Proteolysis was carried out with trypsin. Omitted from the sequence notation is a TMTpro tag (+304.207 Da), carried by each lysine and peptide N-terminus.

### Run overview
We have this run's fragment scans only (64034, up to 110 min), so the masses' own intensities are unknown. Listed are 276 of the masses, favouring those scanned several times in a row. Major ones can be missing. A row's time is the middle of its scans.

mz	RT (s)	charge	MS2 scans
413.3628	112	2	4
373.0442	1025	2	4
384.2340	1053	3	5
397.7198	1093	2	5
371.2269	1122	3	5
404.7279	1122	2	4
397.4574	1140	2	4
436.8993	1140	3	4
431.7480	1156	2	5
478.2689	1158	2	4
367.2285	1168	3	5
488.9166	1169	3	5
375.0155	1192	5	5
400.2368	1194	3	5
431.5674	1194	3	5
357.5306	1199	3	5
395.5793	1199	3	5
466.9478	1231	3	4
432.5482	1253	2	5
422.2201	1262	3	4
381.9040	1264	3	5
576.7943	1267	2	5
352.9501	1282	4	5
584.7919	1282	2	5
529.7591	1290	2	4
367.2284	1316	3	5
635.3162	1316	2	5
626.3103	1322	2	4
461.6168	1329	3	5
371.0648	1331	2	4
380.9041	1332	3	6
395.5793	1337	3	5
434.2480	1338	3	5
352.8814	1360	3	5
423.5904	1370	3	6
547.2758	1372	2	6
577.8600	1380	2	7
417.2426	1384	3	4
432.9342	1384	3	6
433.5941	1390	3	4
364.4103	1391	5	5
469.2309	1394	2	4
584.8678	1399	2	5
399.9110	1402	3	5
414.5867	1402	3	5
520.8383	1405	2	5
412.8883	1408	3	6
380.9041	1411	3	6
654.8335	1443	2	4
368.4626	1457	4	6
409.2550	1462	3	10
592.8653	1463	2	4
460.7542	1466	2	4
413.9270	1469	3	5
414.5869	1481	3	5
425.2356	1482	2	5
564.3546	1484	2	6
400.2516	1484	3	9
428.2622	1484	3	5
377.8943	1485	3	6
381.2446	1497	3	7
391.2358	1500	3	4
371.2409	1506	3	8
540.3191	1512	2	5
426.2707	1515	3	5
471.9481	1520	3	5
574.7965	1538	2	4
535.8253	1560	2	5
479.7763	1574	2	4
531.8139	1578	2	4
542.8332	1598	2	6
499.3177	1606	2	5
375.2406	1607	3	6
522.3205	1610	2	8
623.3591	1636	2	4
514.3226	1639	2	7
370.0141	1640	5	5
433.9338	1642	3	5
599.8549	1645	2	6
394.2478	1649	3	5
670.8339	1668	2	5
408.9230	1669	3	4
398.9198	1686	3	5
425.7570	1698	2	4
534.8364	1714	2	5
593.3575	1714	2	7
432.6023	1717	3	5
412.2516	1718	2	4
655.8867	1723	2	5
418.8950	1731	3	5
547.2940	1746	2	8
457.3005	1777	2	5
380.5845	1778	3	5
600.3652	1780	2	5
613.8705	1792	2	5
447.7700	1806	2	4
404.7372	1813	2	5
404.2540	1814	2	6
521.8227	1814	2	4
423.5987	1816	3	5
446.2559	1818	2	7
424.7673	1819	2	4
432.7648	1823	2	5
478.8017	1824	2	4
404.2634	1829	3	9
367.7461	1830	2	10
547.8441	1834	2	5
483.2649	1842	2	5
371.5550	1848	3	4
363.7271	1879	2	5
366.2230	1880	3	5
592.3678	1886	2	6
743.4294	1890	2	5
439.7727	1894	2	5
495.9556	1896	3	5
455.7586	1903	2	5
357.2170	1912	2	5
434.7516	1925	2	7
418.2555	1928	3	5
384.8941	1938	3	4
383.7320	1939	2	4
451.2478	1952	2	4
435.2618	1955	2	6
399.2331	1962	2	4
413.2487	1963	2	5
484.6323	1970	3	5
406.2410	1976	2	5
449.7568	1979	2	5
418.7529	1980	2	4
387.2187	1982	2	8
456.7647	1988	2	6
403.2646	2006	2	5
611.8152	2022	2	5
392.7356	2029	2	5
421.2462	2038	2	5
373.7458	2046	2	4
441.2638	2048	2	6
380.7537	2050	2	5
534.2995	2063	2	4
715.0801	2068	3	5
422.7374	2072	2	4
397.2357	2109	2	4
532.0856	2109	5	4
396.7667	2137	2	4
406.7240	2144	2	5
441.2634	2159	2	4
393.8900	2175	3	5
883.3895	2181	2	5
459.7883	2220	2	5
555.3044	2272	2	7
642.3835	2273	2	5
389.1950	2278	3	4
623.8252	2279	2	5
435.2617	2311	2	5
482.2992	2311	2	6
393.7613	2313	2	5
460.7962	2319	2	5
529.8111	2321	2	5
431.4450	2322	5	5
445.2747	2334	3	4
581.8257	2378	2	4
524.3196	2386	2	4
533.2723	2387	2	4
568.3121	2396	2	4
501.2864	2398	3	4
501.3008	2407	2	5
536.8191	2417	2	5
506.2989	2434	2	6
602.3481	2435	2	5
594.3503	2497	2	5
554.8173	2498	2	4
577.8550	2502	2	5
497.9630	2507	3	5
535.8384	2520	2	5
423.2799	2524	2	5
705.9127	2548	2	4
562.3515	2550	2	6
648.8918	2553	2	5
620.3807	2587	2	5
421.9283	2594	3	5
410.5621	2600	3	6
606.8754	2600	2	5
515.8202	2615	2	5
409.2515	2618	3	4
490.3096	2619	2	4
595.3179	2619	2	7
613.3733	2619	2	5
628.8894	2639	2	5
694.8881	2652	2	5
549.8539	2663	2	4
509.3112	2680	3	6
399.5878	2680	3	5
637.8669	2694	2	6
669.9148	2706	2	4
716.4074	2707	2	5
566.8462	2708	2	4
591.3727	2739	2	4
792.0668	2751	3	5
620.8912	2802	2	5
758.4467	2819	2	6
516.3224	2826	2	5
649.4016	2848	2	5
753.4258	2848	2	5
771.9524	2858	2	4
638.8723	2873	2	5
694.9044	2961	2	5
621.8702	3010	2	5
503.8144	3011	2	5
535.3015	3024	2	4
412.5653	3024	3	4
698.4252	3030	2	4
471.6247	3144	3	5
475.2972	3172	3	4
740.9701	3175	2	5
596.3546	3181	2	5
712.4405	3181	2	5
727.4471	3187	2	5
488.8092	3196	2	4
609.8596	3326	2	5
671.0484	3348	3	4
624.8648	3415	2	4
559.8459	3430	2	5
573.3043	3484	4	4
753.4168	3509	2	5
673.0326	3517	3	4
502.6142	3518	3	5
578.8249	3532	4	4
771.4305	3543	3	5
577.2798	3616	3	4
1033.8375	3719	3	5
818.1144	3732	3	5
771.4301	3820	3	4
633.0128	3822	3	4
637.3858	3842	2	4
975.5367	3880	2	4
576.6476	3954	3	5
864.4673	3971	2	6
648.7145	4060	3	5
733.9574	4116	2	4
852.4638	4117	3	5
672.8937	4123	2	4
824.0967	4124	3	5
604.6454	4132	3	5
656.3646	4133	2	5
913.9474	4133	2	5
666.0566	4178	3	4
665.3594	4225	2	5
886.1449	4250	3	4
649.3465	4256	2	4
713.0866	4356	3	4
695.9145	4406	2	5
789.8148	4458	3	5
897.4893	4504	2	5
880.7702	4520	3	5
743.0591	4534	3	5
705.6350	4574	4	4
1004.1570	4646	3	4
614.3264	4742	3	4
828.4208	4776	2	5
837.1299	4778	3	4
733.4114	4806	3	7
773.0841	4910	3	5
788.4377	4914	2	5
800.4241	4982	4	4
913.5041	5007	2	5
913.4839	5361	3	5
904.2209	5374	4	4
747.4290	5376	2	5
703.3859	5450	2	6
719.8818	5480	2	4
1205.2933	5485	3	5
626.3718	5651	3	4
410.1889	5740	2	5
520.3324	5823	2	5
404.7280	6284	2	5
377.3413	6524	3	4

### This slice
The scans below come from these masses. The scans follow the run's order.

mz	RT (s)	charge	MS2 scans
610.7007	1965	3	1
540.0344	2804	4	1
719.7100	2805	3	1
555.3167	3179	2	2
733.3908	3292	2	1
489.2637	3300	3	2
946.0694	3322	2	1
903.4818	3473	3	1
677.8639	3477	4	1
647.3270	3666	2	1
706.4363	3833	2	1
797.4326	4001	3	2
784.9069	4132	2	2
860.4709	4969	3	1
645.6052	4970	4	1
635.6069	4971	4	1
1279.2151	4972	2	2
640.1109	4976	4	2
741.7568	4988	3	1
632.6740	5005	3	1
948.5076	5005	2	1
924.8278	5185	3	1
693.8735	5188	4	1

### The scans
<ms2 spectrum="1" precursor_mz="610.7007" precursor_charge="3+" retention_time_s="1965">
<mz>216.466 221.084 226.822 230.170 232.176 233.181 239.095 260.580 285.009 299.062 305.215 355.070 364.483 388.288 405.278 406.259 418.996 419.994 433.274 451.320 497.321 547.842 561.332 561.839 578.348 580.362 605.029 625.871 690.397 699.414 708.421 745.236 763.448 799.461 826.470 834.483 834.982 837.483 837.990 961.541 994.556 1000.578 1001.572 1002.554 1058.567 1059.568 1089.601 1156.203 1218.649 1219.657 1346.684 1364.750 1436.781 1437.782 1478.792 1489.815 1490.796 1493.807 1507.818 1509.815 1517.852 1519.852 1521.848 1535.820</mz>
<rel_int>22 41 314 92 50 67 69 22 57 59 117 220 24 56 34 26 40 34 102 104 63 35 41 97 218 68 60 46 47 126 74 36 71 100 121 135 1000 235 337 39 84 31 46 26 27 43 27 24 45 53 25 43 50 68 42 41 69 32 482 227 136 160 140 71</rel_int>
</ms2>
Best hit: QQKEQEK
Assignment confidence: 90%
Not ruled out: none found
Annotated peaks: 451.320 -> y1 +K | 580.362 -> y2 +E | 708.421 -> y3 +Q | 699.414 -> y6 2+ +QKE | 433.274 -> b1 +Q | 561.332 -> b2 +Q | 497.321 -> b3 2+ +K | 561.839 -> b4 2+ +E | 625.871 -> b5 2+ +Q | 690.397 -> b6 2+ +E | 405.278 -> a1 | 605.029 -> precursor-NH3 3+ | 305.215 -> tag ion

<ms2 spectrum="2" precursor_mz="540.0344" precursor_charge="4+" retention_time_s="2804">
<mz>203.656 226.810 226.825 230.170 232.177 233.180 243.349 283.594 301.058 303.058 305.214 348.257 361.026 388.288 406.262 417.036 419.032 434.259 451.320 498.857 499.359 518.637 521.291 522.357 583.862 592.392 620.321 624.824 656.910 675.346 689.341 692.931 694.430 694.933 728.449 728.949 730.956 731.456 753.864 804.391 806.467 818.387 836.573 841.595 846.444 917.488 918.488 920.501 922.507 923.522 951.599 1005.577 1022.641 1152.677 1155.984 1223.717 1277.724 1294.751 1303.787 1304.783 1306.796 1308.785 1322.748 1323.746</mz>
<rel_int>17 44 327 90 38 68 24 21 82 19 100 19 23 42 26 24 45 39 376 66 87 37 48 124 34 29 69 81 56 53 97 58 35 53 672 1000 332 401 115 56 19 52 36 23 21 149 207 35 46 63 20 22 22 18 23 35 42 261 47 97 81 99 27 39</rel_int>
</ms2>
Best hit: TDEEIRAEEEEAK
Assignment confidence: 90%
Not ruled out: none found
Annotated peaks: 451.320 -> y1 +K | 522.357 -> y2 +A | 406.262 -> b1 +T | 521.291 -> b2 +D | 624.824 -> b8 2+ | 689.341 -> b9 2+ +E | 753.864 -> b10 2+ +E | 818.387 -> b11 2+ +E | 305.214 -> tag ion

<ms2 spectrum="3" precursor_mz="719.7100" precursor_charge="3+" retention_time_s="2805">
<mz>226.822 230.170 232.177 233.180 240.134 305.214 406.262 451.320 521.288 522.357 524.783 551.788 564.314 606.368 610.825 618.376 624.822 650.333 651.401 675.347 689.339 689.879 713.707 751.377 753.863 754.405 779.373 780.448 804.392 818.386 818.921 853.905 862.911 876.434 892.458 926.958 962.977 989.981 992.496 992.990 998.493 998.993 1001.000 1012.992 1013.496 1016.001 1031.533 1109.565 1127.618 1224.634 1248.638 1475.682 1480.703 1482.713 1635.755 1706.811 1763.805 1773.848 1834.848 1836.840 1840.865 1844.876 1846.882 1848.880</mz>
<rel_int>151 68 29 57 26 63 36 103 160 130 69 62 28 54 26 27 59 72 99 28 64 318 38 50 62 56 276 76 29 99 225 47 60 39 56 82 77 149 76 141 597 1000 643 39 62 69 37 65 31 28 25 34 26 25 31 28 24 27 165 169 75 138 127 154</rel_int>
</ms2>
The same neutral mass as scan 2, at another charge and at about the same time. Recurring here: scan 2's b1, b2, b8 2+, b9 2+, b10 2+, b11 2+, y1 and y2.
Best hit: TDEEIRAEEEEAK
Assignment confidence: 99%
Not ruled out: none found
Annotated peaks: 451.320 -> y1 +K | 522.357 -> y2 +A | 651.401 -> y3 +E | 780.448 -> y4 +E | 1109.565 -> y7 +AEE | 689.879 -> y9 2+ +IR | 754.405 -> y10 2+ +E | 818.921 -> y11 2+ +E | 876.434 -> y12 2+ +D | 406.262 -> b1 +T | 521.288 -> b2 +D | 650.333 -> b3 +E | 779.373 -> b4 +E | 892.458 -> b5 +I | 524.783 -> b6 2+ +R | 1248.638 -> b8 +AE | 624.822 -> b8 2+ | 689.339 -> b9 2+ +E | 753.863 -> b10 2+ +E | 1635.755 -> b11 +E | 818.386 -> b11 2+ | 1706.811 -> b12 +A | 853.905 -> b12 2+ | 1031.533 -> b6-NH3 | 551.788 -> b7-NH3 2+ | 751.377 -> a4 | 713.707 -> precursor-H2O 3+ | 305.214 -> tag ion

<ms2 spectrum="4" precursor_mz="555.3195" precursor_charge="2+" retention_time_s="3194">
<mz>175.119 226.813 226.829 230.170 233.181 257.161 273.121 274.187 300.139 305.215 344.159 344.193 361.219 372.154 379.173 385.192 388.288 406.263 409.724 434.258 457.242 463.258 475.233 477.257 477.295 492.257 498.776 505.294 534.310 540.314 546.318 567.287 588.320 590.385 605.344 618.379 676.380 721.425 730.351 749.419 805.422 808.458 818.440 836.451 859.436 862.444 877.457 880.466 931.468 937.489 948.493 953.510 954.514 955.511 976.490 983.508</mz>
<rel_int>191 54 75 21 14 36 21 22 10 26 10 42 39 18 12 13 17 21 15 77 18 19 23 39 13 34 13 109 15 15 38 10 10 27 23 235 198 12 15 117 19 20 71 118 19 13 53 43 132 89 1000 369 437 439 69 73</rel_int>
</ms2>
Best hit: EALMSVR
Assignment confidence: 99%
Not ruled out: none found
Annotated peaks: 175.119 -> y1 +R | 274.187 -> y2 +V | 361.219 -> y3 +S | 492.257 -> y4 +M | 605.344 -> y5 +L | 676.380 -> y6 +A | 434.258 -> b1 +E | 505.294 -> b2 +A | 618.379 -> b3 +L | 749.419 -> b4 +M | 836.451 -> b5 +S | 257.161 -> y2-NH3 | 344.193 -> y3-NH3 | 475.233 -> y4-NH3 | 588.320 -> y5-NH3 | 818.440 -> b5-H2O | 406.263 -> a1 | 477.295 -> a2 | 590.385 -> a3 | 721.425 -> a4 | 808.458 -> a5 | 546.318 -> precursor-H2O 2+ | 305.215 -> tag ion

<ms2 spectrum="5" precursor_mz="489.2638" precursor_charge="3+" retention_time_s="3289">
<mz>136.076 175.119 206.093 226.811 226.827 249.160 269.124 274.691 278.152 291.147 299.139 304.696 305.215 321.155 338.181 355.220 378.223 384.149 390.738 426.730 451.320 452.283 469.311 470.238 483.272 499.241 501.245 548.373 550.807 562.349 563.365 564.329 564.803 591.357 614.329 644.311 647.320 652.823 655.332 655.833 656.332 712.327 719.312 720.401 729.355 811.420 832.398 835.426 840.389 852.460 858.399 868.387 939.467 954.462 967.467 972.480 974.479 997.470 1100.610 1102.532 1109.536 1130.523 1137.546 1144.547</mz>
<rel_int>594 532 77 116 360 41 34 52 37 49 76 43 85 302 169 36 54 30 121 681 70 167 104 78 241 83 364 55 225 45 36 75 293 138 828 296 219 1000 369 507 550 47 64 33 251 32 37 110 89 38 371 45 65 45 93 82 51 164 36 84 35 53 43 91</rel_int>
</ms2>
Best hit: FREDLYYR
Assignment confidence: 99%
Not ruled out: none found
Annotated peaks: 175.119 -> y1 +R | 338.181 -> y2 +Y | 501.245 -> y3 +Y | 614.329 -> y4 +L | 729.355 -> y5 +D | 858.399 -> y6 +E | 452.283 -> b1 +F | 304.696 -> b2 2+ +R | 852.460 -> b4 +ED | 426.730 -> b4 2+ | 483.272 -> b5 2+ +L | 564.803 -> b6 2+ +Y | 321.155 -> y2-NH3 | 712.327 -> y5-NH3 | 840.389 -> y6-H2O | 997.470 -> y7-NH3 | 499.241 -> y7-NH3 2+ | 591.357 -> b2-NH3 | 720.401 -> b3-NH3 | 835.426 -> b4-NH3 | 136.076 -> immonium Y | 305.215 -> tag ion

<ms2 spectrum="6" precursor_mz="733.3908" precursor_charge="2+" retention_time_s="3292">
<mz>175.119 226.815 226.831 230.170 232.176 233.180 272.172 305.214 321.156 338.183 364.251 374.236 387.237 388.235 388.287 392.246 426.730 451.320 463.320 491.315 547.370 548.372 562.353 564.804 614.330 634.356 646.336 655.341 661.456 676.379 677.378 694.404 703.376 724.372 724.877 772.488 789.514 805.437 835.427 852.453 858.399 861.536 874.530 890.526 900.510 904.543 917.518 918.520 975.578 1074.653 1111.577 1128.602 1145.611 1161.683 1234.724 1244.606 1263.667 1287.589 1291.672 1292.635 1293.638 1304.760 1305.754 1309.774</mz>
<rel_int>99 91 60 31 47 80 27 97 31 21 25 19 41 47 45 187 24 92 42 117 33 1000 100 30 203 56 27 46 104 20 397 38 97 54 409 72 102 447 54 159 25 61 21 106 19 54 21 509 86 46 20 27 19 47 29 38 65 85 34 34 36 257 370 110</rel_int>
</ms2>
Same neutral mass as scan 5, at another charge and at about the same time. Shared peaks include that scan's b4, b4 2+, b6 2+, y1, y2, y4 and y6.
Best hit: FREDLYYR
Assignment confidence: 95%
Not ruled out: none found
Annotated peaks: 175.119 -> y1 +R | 338.183 -> y2 +Y | 614.330 -> y4 +LY | 858.399 -> y6 +ED | 852.453 -> b4 | 426.730 -> b4 2+ | 1128.602 -> b6 +LY | 564.804 -> b6 2+ | 1291.672 -> b7 +Y | 646.336 -> b7 2+ | 321.156 -> y2-NH3 | 835.427 -> b4-NH3 | 1111.577 -> b6-NH3 | 1263.667 -> a7 | 724.877 -> precursor-NH3 2+ | 305.214 -> tag ion
Probable co-eluting peptide: SVADQLPK, 2+, precursor 733.45. Ions: 451.320 -> y1 | 491.315 -> b2 | 548.372 -> y2 | 562.353 -> b3 | 661.456 -> y3 | 677.378 -> b4 | 789.514 -> y4 | 805.437 -> b5 | 904.543 -> y5 | 918.520 -> b6 | 975.578 -> y6 | 1074.653 -> y7

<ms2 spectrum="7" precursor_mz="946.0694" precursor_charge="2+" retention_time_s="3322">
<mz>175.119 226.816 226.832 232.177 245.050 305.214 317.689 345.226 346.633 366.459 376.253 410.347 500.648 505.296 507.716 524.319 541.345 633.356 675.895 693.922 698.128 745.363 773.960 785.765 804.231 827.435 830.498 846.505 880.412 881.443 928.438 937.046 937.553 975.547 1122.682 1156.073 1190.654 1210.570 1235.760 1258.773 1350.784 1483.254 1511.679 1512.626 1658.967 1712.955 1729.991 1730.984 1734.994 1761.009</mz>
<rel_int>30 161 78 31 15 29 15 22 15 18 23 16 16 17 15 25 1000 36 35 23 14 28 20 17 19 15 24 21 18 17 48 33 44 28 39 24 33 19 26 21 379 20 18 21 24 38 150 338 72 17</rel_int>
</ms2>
Best hit: AEQGKLDPVIGR
Assignment confidence: 99%
Not ruled out: none found
Annotated peaks: 175.119 -> y1 +R | 345.226 -> y3 +IG | 541.345 -> y5 +PV | 1258.773 -> y9 | 693.922 -> y10 2+ +Q | 376.253 -> b1 +A | 505.296 -> b2 +E | 633.356 -> b3 +Q | 1122.682 -> b5 +GK | 1235.760 -> b6 +L | 1350.784 -> b7 +D | 675.895 -> b7 2+ | 773.960 -> b9 2+ +PV | 830.498 -> b10 2+ +I | 524.319 -> y5-NH3 | 937.046 -> precursor-H2O 2+ | 937.553 -> precursor-NH3 2+ | 305.214 -> tag ion

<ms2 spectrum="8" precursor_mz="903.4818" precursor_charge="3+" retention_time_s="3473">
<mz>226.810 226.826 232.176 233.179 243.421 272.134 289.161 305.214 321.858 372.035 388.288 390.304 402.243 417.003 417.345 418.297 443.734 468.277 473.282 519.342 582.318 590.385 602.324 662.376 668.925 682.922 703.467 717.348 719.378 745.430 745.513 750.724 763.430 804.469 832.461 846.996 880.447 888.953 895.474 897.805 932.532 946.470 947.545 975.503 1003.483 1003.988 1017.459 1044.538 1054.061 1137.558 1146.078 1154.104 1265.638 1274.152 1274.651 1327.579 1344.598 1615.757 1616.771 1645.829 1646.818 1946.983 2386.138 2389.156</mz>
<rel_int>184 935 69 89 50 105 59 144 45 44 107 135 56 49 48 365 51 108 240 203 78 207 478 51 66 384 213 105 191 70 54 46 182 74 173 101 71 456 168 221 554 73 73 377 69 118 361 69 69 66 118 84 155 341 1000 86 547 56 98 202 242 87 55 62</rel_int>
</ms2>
Best hit: LTAINDKPTEGNEDEALNR
Assignment confidence: 99%
Not ruled out: none found
Annotated peaks: 289.161 -> y2 +NR | 402.243 -> y3 +L | 473.282 -> y4 +A | 602.324 -> y5 +E | 717.348 -> y6 +D | 1017.459 -> y9 +GNE | 1344.598 -> y12 +PTE | 888.953 -> y13 2+ +K | 946.470 -> y14 2+ +D | 1003.483 -> y15 2+ +N | 1146.078 -> y18 2+ +TAI | 418.297 -> b1 +L | 519.342 -> b2 +T | 590.385 -> b3 +A | 703.467 -> b4 +I | 932.532 -> b6 +ND | 682.922 -> b7 2+ +K | 1054.061 -> b14 2+ | 1154.104 -> b16 2+ +EA | 272.134 -> y2-NH3 | 1327.579 -> y12-NH3 | 880.447 -> y13-NH3 2+ | 1137.558 -> y18-NH3 2+ | 390.304 -> a1 | 897.805 -> precursor-NH3 3+ | 662.376 -> NDK internal | 305.214 -> tag ion | 1003.988 -> y15 2+ 13C

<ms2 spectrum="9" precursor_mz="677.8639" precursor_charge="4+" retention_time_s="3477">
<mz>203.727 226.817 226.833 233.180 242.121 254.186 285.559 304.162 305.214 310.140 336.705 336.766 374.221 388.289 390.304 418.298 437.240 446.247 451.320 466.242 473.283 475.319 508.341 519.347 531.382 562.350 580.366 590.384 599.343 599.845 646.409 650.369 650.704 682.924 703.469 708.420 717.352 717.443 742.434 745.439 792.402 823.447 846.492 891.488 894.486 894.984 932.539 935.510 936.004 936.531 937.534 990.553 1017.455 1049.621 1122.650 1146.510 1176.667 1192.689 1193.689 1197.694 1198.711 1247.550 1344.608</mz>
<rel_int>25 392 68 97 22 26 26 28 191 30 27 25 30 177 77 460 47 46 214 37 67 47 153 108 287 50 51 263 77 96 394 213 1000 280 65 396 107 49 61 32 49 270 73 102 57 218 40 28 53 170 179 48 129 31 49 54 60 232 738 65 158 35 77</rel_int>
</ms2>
The same neutral mass as scan 8, in a different charge state and at about the same time. The peaks in common include scan 8's b3, b4, b6, b7 2+, y4, y6, y9 and y12.
Best hit: LTAINDKPTEGNEDEALNR
Assignment confidence: 99%
Not ruled out: none found
Annotated peaks: 473.283 -> y4 | 717.352 -> y6 +DE | 1017.455 -> y9 +GNE | 1146.510 -> y10 +E | 1247.550 -> y11 +T | 1344.608 -> y12 +P | 418.298 -> b1 +L | 519.347 -> b2 +T | 590.384 -> b3 +A | 703.469 -> b4 +I | 932.539 -> b6 +ND | 682.924 -> b7 2+ +K | 846.492 -> b10 2+ +PTE | 390.304 -> a1 | 305.214 -> tag ion

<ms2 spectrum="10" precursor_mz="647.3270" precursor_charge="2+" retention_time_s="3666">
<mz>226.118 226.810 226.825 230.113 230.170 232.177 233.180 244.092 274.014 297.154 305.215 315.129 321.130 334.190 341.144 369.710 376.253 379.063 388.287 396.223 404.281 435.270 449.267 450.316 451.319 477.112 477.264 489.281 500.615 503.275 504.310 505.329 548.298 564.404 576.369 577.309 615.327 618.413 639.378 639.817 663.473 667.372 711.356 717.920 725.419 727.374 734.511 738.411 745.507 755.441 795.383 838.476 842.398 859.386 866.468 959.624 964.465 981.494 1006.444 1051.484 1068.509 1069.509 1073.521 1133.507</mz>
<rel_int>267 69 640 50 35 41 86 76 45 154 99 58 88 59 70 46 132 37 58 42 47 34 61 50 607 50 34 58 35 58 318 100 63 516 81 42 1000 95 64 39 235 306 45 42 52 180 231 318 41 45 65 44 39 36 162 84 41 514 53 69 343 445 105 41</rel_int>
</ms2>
Best hit: M[+15.9949]DYEFLR
Assignment confidence: 90%
Not ruled out: none found
Annotated peaks: 435.270 -> y3 +FLR | 727.374 -> y5 +YE | 842.398 -> y6 +D | 859.386 -> b4 | 1006.444 -> b5 +F | 503.275 -> b2-CH4SO | 795.383 -> b4-CH4SO | 615.327 -> precursor-CH4SO 2+ | 305.215 -> tag ion
Probable co-eluting peptide: AQYAQDPQAVLK, 3+, precursor 647.38. Ions: 451.319 -> y1 | 504.310 -> b2 | 564.404 -> y2 | 663.473 -> y3 | 667.372 -> b3 | 734.511 -> y4 | 738.411 -> b4 | 866.468 -> b5 | 981.494 -> b6

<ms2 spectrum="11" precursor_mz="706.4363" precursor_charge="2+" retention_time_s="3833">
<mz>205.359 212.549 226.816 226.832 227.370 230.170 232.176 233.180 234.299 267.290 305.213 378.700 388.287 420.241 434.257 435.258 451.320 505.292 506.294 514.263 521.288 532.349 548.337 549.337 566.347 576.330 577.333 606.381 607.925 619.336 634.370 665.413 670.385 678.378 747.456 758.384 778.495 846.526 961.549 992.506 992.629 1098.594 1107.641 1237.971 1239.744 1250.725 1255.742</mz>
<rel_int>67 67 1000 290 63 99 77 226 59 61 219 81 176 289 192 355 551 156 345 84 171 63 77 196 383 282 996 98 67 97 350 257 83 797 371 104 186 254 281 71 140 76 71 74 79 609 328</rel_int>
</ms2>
Best hit: N[+0.9840]TLLVDK
Assignment confidence: 99%
Not ruled out: none found
Annotated peaks: 451.320 -> y1 +K | 566.347 -> y2 +D | 665.413 -> y3 +V | 778.495 -> y4 +L | 992.629 -> y6 +TL | 420.241 -> b1 +N[+0.9840] | 521.288 -> b2 +T | 634.370 -> b3 +L | 747.456 -> b4 +L | 846.526 -> b5 +V | 961.549 -> b6 +D | 548.337 -> y2-H2O | 606.381 -> a3 | 305.213 -> tag ion

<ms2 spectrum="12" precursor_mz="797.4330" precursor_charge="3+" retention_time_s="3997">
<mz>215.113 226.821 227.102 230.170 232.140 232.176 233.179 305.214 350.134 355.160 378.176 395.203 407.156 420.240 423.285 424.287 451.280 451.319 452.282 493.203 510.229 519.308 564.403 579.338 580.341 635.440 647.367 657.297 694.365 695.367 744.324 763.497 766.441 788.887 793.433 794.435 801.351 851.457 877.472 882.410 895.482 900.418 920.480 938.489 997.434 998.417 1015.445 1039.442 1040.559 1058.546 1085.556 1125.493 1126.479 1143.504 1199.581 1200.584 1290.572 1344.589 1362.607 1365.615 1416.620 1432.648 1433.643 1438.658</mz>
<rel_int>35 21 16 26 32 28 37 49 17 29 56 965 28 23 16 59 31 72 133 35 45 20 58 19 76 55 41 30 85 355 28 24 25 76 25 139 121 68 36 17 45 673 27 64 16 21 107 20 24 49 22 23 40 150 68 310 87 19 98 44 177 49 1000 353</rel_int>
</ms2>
Best hit: DVQFTYPEQSQQALK
Assignment confidence: 90%
Not ruled out: none found
Annotated peaks: 451.319 -> y1 +K | 564.403 -> y2 +L | 635.440 -> y3 +A | 763.497 -> y4 +Q | 420.240 -> b1 +D | 519.308 -> b2 +V | 647.367 -> b3 +Q | 794.435 -> b4 +F | 895.482 -> b5 +T | 1058.546 -> b6 +Y | 877.472 -> b5-H2O | 766.441 -> a4 | 305.214 -> tag ion
Probable co-eluting peptide: FQDVGSFDYGR, 2+, precursor 797.89. Ions: 232.140 -> y2 | 395.203 -> y3 | 510.229 -> y4 | 580.341 -> b2 | 657.297 -> y5 | 695.367 -> b3 | 744.324 -> y6 | 801.351 -> y7 | 851.457 -> b5 | 900.418 -> y8 | 938.489 -> b6 | 1015.445 -> y9 | 1085.556 -> b7 | 1143.504 -> y10 | 1200.584 -> b8

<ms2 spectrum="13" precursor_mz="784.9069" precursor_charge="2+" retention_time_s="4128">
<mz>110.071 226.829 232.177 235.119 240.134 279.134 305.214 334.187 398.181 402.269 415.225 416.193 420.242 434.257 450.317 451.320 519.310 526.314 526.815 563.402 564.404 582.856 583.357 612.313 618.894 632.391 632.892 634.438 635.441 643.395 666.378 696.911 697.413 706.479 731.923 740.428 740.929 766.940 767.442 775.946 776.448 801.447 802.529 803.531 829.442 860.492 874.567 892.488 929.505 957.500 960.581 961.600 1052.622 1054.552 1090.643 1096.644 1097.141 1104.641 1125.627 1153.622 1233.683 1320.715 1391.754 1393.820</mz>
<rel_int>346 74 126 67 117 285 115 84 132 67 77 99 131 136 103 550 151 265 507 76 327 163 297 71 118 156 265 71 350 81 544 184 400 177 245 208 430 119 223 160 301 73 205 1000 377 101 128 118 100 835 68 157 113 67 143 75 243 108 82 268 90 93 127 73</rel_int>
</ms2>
Best hit: DVFYQPVHPY
Assignment confidence: 99%
Not ruled out: none found
Annotated peaks: 279.134 -> y2 +PY | 416.193 -> y3 +H | 612.313 -> y5 +PV | 420.242 -> b1 +D | 519.310 -> b2 +V | 666.378 -> b3 +F | 829.442 -> b4 +Y | 957.500 -> b5 +Q | 1054.552 -> b6 +P | 1153.622 -> b7 +V | 398.181 -> y3-H2O | 801.447 -> a4 | 929.505 -> a5 | 1125.627 -> a7 | 334.187 -> PVH internal | 110.071 -> immonium H | 305.214 -> tag ion

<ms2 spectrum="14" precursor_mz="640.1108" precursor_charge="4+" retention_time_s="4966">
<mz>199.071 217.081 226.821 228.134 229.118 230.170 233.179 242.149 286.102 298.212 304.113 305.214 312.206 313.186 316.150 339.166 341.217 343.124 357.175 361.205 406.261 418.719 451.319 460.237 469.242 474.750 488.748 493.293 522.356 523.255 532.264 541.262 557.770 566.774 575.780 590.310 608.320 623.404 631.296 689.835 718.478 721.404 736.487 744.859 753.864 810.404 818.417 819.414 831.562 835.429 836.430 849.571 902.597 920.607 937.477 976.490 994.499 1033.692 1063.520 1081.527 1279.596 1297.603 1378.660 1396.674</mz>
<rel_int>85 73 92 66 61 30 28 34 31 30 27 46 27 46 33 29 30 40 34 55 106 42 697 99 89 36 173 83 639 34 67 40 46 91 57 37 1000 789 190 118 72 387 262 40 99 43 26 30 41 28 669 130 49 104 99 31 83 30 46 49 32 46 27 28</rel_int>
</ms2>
Best hit: TSDLDTGSSEVQIALLTAK
Assignment confidence: 99%
Not ruled out: none found
Annotated peaks: 451.319 -> y1 +K | 522.356 -> y2 +A | 623.404 -> y3 +T | 312.206 -> y3 2+ | 736.487 -> y4 +L | 849.571 -> y5 +L | 920.607 -> y6 +A | 1033.692 -> y7 +I | 406.261 -> b1 +T | 493.293 -> b2 +S | 608.320 -> b3 +D | 721.404 -> b4 +L | 836.430 -> b5 +D | 937.477 -> b6 +T | 994.499 -> b7 +G | 1081.527 -> b8 +S | 1297.603 -> b10 +SE | 1396.674 -> b11 +V | 718.478 -> y4-H2O | 831.562 -> y5-H2O | 902.597 -> y6-H2O | 590.310 -> b3-H2O | 818.417 -> b5-H2O | 976.490 -> b7-H2O | 1063.520 -> b8-H2O | 1279.596 -> b10-H2O | 1378.660 -> b11-H2O | 199.071 -> DT-H2O internal | 217.081 -> DT internal | 228.134 -> VQ internal | 229.118 -> DL internal | 242.149 -> QI internal | 286.102 -> SSE-H2O internal | 298.212 -> IAL internal | 304.113 -> SSE internal | 313.186 -> QIA internal | 316.150 -> SDL internal | 339.166 -> EVQ-H2O internal | 341.217 -> VQI internal | 357.175 -> EVQ internal | 305.214 -> tag ion

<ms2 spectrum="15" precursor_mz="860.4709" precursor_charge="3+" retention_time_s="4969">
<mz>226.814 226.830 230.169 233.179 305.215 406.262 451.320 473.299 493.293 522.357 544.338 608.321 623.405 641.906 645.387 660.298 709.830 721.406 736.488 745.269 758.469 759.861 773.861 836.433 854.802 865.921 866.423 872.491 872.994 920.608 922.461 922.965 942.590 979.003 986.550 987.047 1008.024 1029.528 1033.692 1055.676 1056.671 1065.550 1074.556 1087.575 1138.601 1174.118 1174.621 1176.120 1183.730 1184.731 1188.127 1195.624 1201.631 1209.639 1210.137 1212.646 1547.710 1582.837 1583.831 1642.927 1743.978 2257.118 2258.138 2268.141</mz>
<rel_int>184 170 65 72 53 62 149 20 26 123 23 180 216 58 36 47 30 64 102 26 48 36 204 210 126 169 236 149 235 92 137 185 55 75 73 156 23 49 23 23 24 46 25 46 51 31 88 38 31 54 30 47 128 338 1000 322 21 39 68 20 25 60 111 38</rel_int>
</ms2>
Best hit: no confident match

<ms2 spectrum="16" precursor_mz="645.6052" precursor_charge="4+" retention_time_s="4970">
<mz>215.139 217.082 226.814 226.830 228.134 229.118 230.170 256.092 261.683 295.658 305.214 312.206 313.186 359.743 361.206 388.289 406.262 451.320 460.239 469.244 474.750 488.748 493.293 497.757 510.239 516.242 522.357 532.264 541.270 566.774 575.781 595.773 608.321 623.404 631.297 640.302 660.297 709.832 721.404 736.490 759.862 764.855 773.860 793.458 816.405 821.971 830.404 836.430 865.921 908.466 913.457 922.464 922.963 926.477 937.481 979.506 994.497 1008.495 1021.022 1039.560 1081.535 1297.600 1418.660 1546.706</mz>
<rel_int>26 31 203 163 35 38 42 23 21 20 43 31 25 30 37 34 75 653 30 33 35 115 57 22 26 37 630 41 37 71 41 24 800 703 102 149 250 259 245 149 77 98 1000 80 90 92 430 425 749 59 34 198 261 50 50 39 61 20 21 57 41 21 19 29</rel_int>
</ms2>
Relative to scan 14, this peptide measures about 21.98 Da heavier. Shared peaks include scan 14's b6, b7, b8, y1, y2, y3, y3 2+ and y4. Moved by the same mass: scan 14's b11 to 1418.660.
Best hit: TSDLDTGSSEVQIALLTAK with a sodium ion in place of a proton (+21.982 Da); the site is not settled
Assignment confidence: 90%
Not ruled out: none found
Annotated peaks: 451.320 -> y1 +K | 522.357 -> y2 +A | 261.683 -> y2 2+ | 623.404 -> y3 +T | 312.206 -> y3 2+ | 736.490 -> y4 +L | 793.458 -> y12 2+ | 821.971 -> y13 2+ +G | 406.262 -> b1 +T | 493.293 -> b2 +S | 608.321 -> b3 +D | 721.404 -> b4 +L | 836.430 -> b5 +D | 937.481 -> b6 +T | 994.497 -> b7 +G | 1081.535 -> b8 +S | 1418.660 -> b11 +SE[+21.9819]V | 1546.706 -> b12 +Q | 359.743 -> y4-H2O 2+ | 215.139 -> LT internal | 217.082 -> DT internal | 228.134 -> VQ internal | 229.118 -> DL internal | 313.186 -> QIA internal | 305.214 -> tag ion

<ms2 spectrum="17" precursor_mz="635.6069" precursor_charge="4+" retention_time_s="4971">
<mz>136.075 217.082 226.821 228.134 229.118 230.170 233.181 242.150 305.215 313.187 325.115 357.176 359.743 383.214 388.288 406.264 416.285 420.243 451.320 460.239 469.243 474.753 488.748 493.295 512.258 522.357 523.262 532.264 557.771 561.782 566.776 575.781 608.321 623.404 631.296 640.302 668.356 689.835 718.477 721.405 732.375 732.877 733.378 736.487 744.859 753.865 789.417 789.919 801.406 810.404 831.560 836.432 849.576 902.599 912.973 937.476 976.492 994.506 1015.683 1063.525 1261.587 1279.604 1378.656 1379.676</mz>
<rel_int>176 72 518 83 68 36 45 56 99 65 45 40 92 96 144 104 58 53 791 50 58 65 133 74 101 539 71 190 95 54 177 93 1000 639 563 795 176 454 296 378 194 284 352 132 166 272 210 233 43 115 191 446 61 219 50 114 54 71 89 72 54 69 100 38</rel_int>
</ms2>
Compared with scan 14, this peptide measures about 18.02 Da lighter. Recurring here: that scan's b5, b6, b7, y1, y2, y3, y4 and y5. Moved by the same mass: that scan's b8 to 1063.525, b10 to 1279.604, b11 to 1378.656.
Best hit: TSDLDTGS[-18.0106]SEVQIALLTAK
Assignment confidence: 65%
Not ruled out: TSDLDT[-18.0106]GSSEVQIALLTAK, probability 20%
Positional isomers that this scan does not fully resolve.
Annotated peaks (first sequence): 451.320 -> y1 +K | 522.357 -> y2 +A | 623.404 -> y3 +T | 736.487 -> y4 +L | 849.576 -> y5 +L | 406.264 -> b1 +T | 493.295 -> b2 +S | 608.321 -> b3 +D | 721.405 -> b4 +L | 836.432 -> b5 +D | 937.476 -> b6 +T | 994.506 -> b7 +G | 1063.525 -> b8 +S[-18.0106] | 1279.604 -> b10 +SE | 1378.656 -> b11 +V | 718.477 -> y4-H2O | 359.743 -> y4-H2O 2+ | 831.560 -> y5-H2O | 416.285 -> y5-H2O 2+ | 902.599 -> y6-H2O | 1015.683 -> y7-H2O | 976.492 -> b7-H2O | 1261.587 -> b10-H2O | 217.082 -> DT internal | 228.134 -> VQ internal | 229.118 -> DL internal | 242.150 -> QI internal | 313.187 -> QIA internal | 357.176 -> EVQ internal | 305.215 -> tag ion

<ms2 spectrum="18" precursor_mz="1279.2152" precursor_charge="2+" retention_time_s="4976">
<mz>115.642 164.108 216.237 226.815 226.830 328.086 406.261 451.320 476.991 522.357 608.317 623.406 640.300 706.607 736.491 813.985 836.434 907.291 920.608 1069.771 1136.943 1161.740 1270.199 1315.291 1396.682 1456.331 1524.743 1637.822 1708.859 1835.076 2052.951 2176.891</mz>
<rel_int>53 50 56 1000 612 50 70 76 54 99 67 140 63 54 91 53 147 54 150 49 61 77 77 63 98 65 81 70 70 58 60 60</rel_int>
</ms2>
The same neutral mass as scan 14, at another charge and at about the same time. Recurring here: that scan's b3, b5, b11, y1, y2, y3, y4 and y6.
Best hit: TSDLDTGSSEVQIALLTAK
Assignment confidence: 99%
Not ruled out: none found
Annotated peaks: 451.320 -> y1 +K | 522.357 -> y2 +A | 623.406 -> y3 +T | 736.491 -> y4 +L | 920.608 -> y6 +AL | 1161.740 -> y8 +QI | 406.261 -> b1 +T | 608.317 -> b3 +SD | 836.434 -> b5 +LD | 1396.682 -> b11 | 1524.743 -> b12 +Q | 1637.822 -> b13 +I | 1708.859 -> b14 +A | 1270.199 -> precursor-H2O 2+

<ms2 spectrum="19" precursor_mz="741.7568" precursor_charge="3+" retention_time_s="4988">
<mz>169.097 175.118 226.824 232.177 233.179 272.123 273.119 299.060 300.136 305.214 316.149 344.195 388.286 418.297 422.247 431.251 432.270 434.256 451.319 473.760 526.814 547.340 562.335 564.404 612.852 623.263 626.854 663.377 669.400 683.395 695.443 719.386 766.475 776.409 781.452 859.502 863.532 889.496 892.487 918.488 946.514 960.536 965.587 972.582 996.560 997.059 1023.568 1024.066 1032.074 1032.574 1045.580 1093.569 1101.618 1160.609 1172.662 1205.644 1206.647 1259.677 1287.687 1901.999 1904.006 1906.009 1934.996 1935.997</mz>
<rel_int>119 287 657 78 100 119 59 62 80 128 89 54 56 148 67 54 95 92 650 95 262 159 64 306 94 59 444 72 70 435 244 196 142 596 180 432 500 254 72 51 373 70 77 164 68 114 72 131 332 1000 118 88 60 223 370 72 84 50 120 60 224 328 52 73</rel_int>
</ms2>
Best hit: IEGDGIGVDVTPAMLK
Assignment confidence: 99%
Not ruled out: none found
Annotated peaks: 451.319 -> y1 +K | 564.404 -> y2 +L | 695.443 -> y3 +M | 766.475 -> y4 +A | 863.532 -> y5 +P | 432.270 -> y5 2+ | 418.297 -> b1 +I | 547.340 -> b2 +E | 719.386 -> b4 +GD | 776.409 -> b5 +G | 889.496 -> b6 +I | 946.514 -> b7 +G | 1045.580 -> b8 +V | 1160.609 -> b9 +D | 1259.677 -> b10 +V | 272.123 -> GVD internal | 300.136 -> PAM internal | 316.149 -> DVT internal | 305.214 -> tag ion

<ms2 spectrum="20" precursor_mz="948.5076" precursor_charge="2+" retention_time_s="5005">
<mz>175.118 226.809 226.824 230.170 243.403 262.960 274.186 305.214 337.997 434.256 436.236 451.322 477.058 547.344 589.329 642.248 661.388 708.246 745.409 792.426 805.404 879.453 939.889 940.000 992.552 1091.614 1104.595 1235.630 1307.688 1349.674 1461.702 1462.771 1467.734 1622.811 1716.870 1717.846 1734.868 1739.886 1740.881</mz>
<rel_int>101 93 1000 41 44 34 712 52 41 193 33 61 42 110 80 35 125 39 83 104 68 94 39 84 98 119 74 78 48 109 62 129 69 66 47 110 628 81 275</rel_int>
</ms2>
Best hit: ELNMSLVSEVTDVR
Assignment confidence: 99%
Not ruled out: none found
Annotated peaks: 175.118 -> y1 +R | 274.186 -> y2 +V | 589.329 -> y5 +VTD | 805.404 -> y7 +SE | 1104.595 -> y10 +SLV | 1235.630 -> y11 +M | 1349.674 -> y12 +N | 1462.771 -> y13 +L | 434.256 -> b1 +E | 547.344 -> b2 +L | 661.388 -> b3 +N | 792.426 -> b4 +M | 879.453 -> b5 +S | 992.552 -> b6 +L | 1091.614 -> b7 +V | 1307.688 -> b9 +SE | 1622.811 -> b12 +VTD | 940.000 -> precursor-NH3 2+ | 305.214 -> tag ion

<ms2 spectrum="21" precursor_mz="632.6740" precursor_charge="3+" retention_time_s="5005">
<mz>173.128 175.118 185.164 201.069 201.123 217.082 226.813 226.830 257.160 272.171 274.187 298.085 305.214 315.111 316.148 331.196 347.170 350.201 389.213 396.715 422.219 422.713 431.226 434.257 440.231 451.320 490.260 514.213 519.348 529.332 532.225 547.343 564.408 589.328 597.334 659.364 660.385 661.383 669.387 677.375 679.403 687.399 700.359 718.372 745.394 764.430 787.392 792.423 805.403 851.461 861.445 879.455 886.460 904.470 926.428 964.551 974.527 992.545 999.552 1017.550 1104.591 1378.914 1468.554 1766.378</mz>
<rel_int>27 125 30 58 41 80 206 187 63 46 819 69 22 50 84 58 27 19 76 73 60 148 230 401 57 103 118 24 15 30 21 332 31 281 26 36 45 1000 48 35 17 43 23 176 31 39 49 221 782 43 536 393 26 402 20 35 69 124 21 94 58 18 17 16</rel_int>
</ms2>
Same neutral mass as scan 20, at another charge and at about the same time. The peaks in common include that scan's b4, b5, b6, y1, y2, y5, y7 and y10.
Best hit: ELNMSLVSEVTDVR
Assignment confidence: 99%
Not ruled out: none found
Annotated peaks: 175.118 -> y1 +R | 274.187 -> y2 +V | 389.213 -> y3 +D | 490.260 -> y4 +T | 589.328 -> y5 +V | 718.372 -> y6 +E | 805.403 -> y7 +S | 904.470 -> y8 +V | 1017.550 -> y9 +L | 1104.591 -> y10 +S | 434.257 -> b1 +E | 547.343 -> b2 +L | 661.383 -> b3 +N | 792.423 -> b4 +M | 879.455 -> b5 +S | 992.545 -> b6 +L | 257.160 -> y2-NH3 | 700.359 -> y6-H2O | 787.392 -> y7-H2O | 886.460 -> y8-H2O | 999.552 -> y9-H2O | 529.332 -> b2-H2O | 861.445 -> b5-H2O | 974.527 -> b6-H2O | 519.348 -> a2 | 764.430 -> a4 | 851.461 -> a5 | 173.128 -> SL-CO internal | 201.123 -> SL internal | 217.082 -> SE internal | 316.148 -> VSE internal | 305.214 -> tag ion

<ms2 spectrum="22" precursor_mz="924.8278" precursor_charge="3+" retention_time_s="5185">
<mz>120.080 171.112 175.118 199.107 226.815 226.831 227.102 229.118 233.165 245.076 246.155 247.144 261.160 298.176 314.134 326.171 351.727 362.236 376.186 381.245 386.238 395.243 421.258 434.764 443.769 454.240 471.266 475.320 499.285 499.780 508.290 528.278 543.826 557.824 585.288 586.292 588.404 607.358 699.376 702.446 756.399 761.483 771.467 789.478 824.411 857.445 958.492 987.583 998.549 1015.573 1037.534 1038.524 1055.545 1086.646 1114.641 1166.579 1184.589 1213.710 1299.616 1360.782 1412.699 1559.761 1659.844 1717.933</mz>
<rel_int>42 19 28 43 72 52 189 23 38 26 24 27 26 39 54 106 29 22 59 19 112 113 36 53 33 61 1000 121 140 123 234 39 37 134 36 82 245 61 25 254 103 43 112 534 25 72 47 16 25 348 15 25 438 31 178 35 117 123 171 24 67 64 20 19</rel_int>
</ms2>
Best hit: GLINSPEVVFLDEPTTGLDPQAR
Assignment confidence: 99%
Not ruled out: none found
Annotated peaks: 175.118 -> y1 +R | 246.155 -> y2 +A | 471.266 -> y4 +PQ | 586.292 -> y5 +D | 699.376 -> y6 +L | 756.399 -> y7 +G | 857.445 -> y8 +T | 958.492 -> y9 +T | 1055.545 -> y10 +P | 528.278 -> y10 2+ | 1184.589 -> y11 +E | 1299.616 -> y12 +D | 1412.699 -> y13 +L | 1559.761 -> y14 +F | 362.236 -> b1 +G | 475.320 -> b2 +L | 588.404 -> b3 +I | 702.446 -> b4 +N | 789.478 -> b5 +S | 1015.573 -> b7 +PE | 1114.641 -> b8 +V | 1213.710 -> b9 +V | 1360.782 -> b10 +F | 1717.933 -> b13 +LDE | 454.240 -> y4-NH3 | 1037.534 -> y10-H2O | 1038.524 -> y10-NH3 | 1166.579 -> y11-H2O | 771.467 -> b5-H2O | 998.549 -> b7-NH3 | 761.483 -> a5 | 987.583 -> a7 | 1086.646 -> a8 | 171.112 -> GL internal | 199.107 -> PT internal | 227.102 -> PE internal | 229.118 -> EV internal | 233.165 -> FL-CO internal | 245.076 -> DE internal | 247.144 -> VF internal | 261.160 -> FL internal | 314.134 -> SPE internal | 326.171 -> PEV internal | 376.186 -> FLD internal | 585.288 -> PTTGLD internal | 120.080 -> immonium F

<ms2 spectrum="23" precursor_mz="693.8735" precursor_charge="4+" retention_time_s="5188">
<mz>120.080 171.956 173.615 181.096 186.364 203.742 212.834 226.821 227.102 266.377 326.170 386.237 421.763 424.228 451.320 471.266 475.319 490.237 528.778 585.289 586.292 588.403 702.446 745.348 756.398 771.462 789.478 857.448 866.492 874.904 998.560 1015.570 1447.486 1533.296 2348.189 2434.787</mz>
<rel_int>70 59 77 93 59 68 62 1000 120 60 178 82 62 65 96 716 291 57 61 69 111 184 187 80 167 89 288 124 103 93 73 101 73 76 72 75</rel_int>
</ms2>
The same neutral mass as scan 22, in a different charge state and at about the same time. The peaks in common include that scan's b3, b4, b5, b7, y4, y5, y7 and y8.
Best hit: GLINSPEVVFLDEPTTGLDPQAR
Assignment confidence: 90%
Not ruled out: none found
Annotated peaks: 471.266 -> y4 | 586.292 -> y5 +D | 756.398 -> y7 +GL | 857.448 -> y8 +T | 475.319 -> b2 +GL | 588.403 -> b3 +I | 702.446 -> b4 +N | 789.478 -> b5 +S | 1015.570 -> b7 +PE | 771.462 -> b5-H2O | 227.102 -> PE internal | 326.170 -> PEV internal | 585.289 -> PTTGLD internal | 120.080 -> immonium F

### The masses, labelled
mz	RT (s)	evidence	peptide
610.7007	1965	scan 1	QQKEQEK
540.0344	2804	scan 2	TDEEIRAEEEEAK
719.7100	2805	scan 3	TDEEIRAEEEEAK
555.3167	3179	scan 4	EALMSVR
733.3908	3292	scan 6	FREDLYYR
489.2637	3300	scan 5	FREDLYYR
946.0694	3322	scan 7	AEQGKLDPVIGR
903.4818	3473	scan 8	LTAINDKPTEGNEDEALNR
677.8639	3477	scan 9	LTAINDKPTEGNEDEALNR
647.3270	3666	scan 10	M[+15.9949]DYEFLR
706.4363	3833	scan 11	N[+0.9840]TLLVDK
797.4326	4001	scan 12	DVQFTYPEQSQQALK
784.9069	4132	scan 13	DVFYQPVHPY
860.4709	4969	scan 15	unknown
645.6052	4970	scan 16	TSDLDTGSSEVQIALLTAK and a sodium ion in place of a proton (+21.982 Da), position not fixed by the fragments
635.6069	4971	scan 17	TSDLDTGS[-18.0106]SEVQIALLTAK (uncertain)
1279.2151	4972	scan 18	TSDLDTGSSEVQIALLTAK
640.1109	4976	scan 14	TSDLDTGSSEVQIALLTAK
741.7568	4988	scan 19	IEGDGIGVDVTPAMLK
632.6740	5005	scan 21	ELNMSLVSEVTDVR
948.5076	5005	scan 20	ELNMSLVSEVTDVR
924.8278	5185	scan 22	GLINSPEVVFLDEPTTGLDPQAR
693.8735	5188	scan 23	GLINSPEVVFLDEPTTGLDPQAR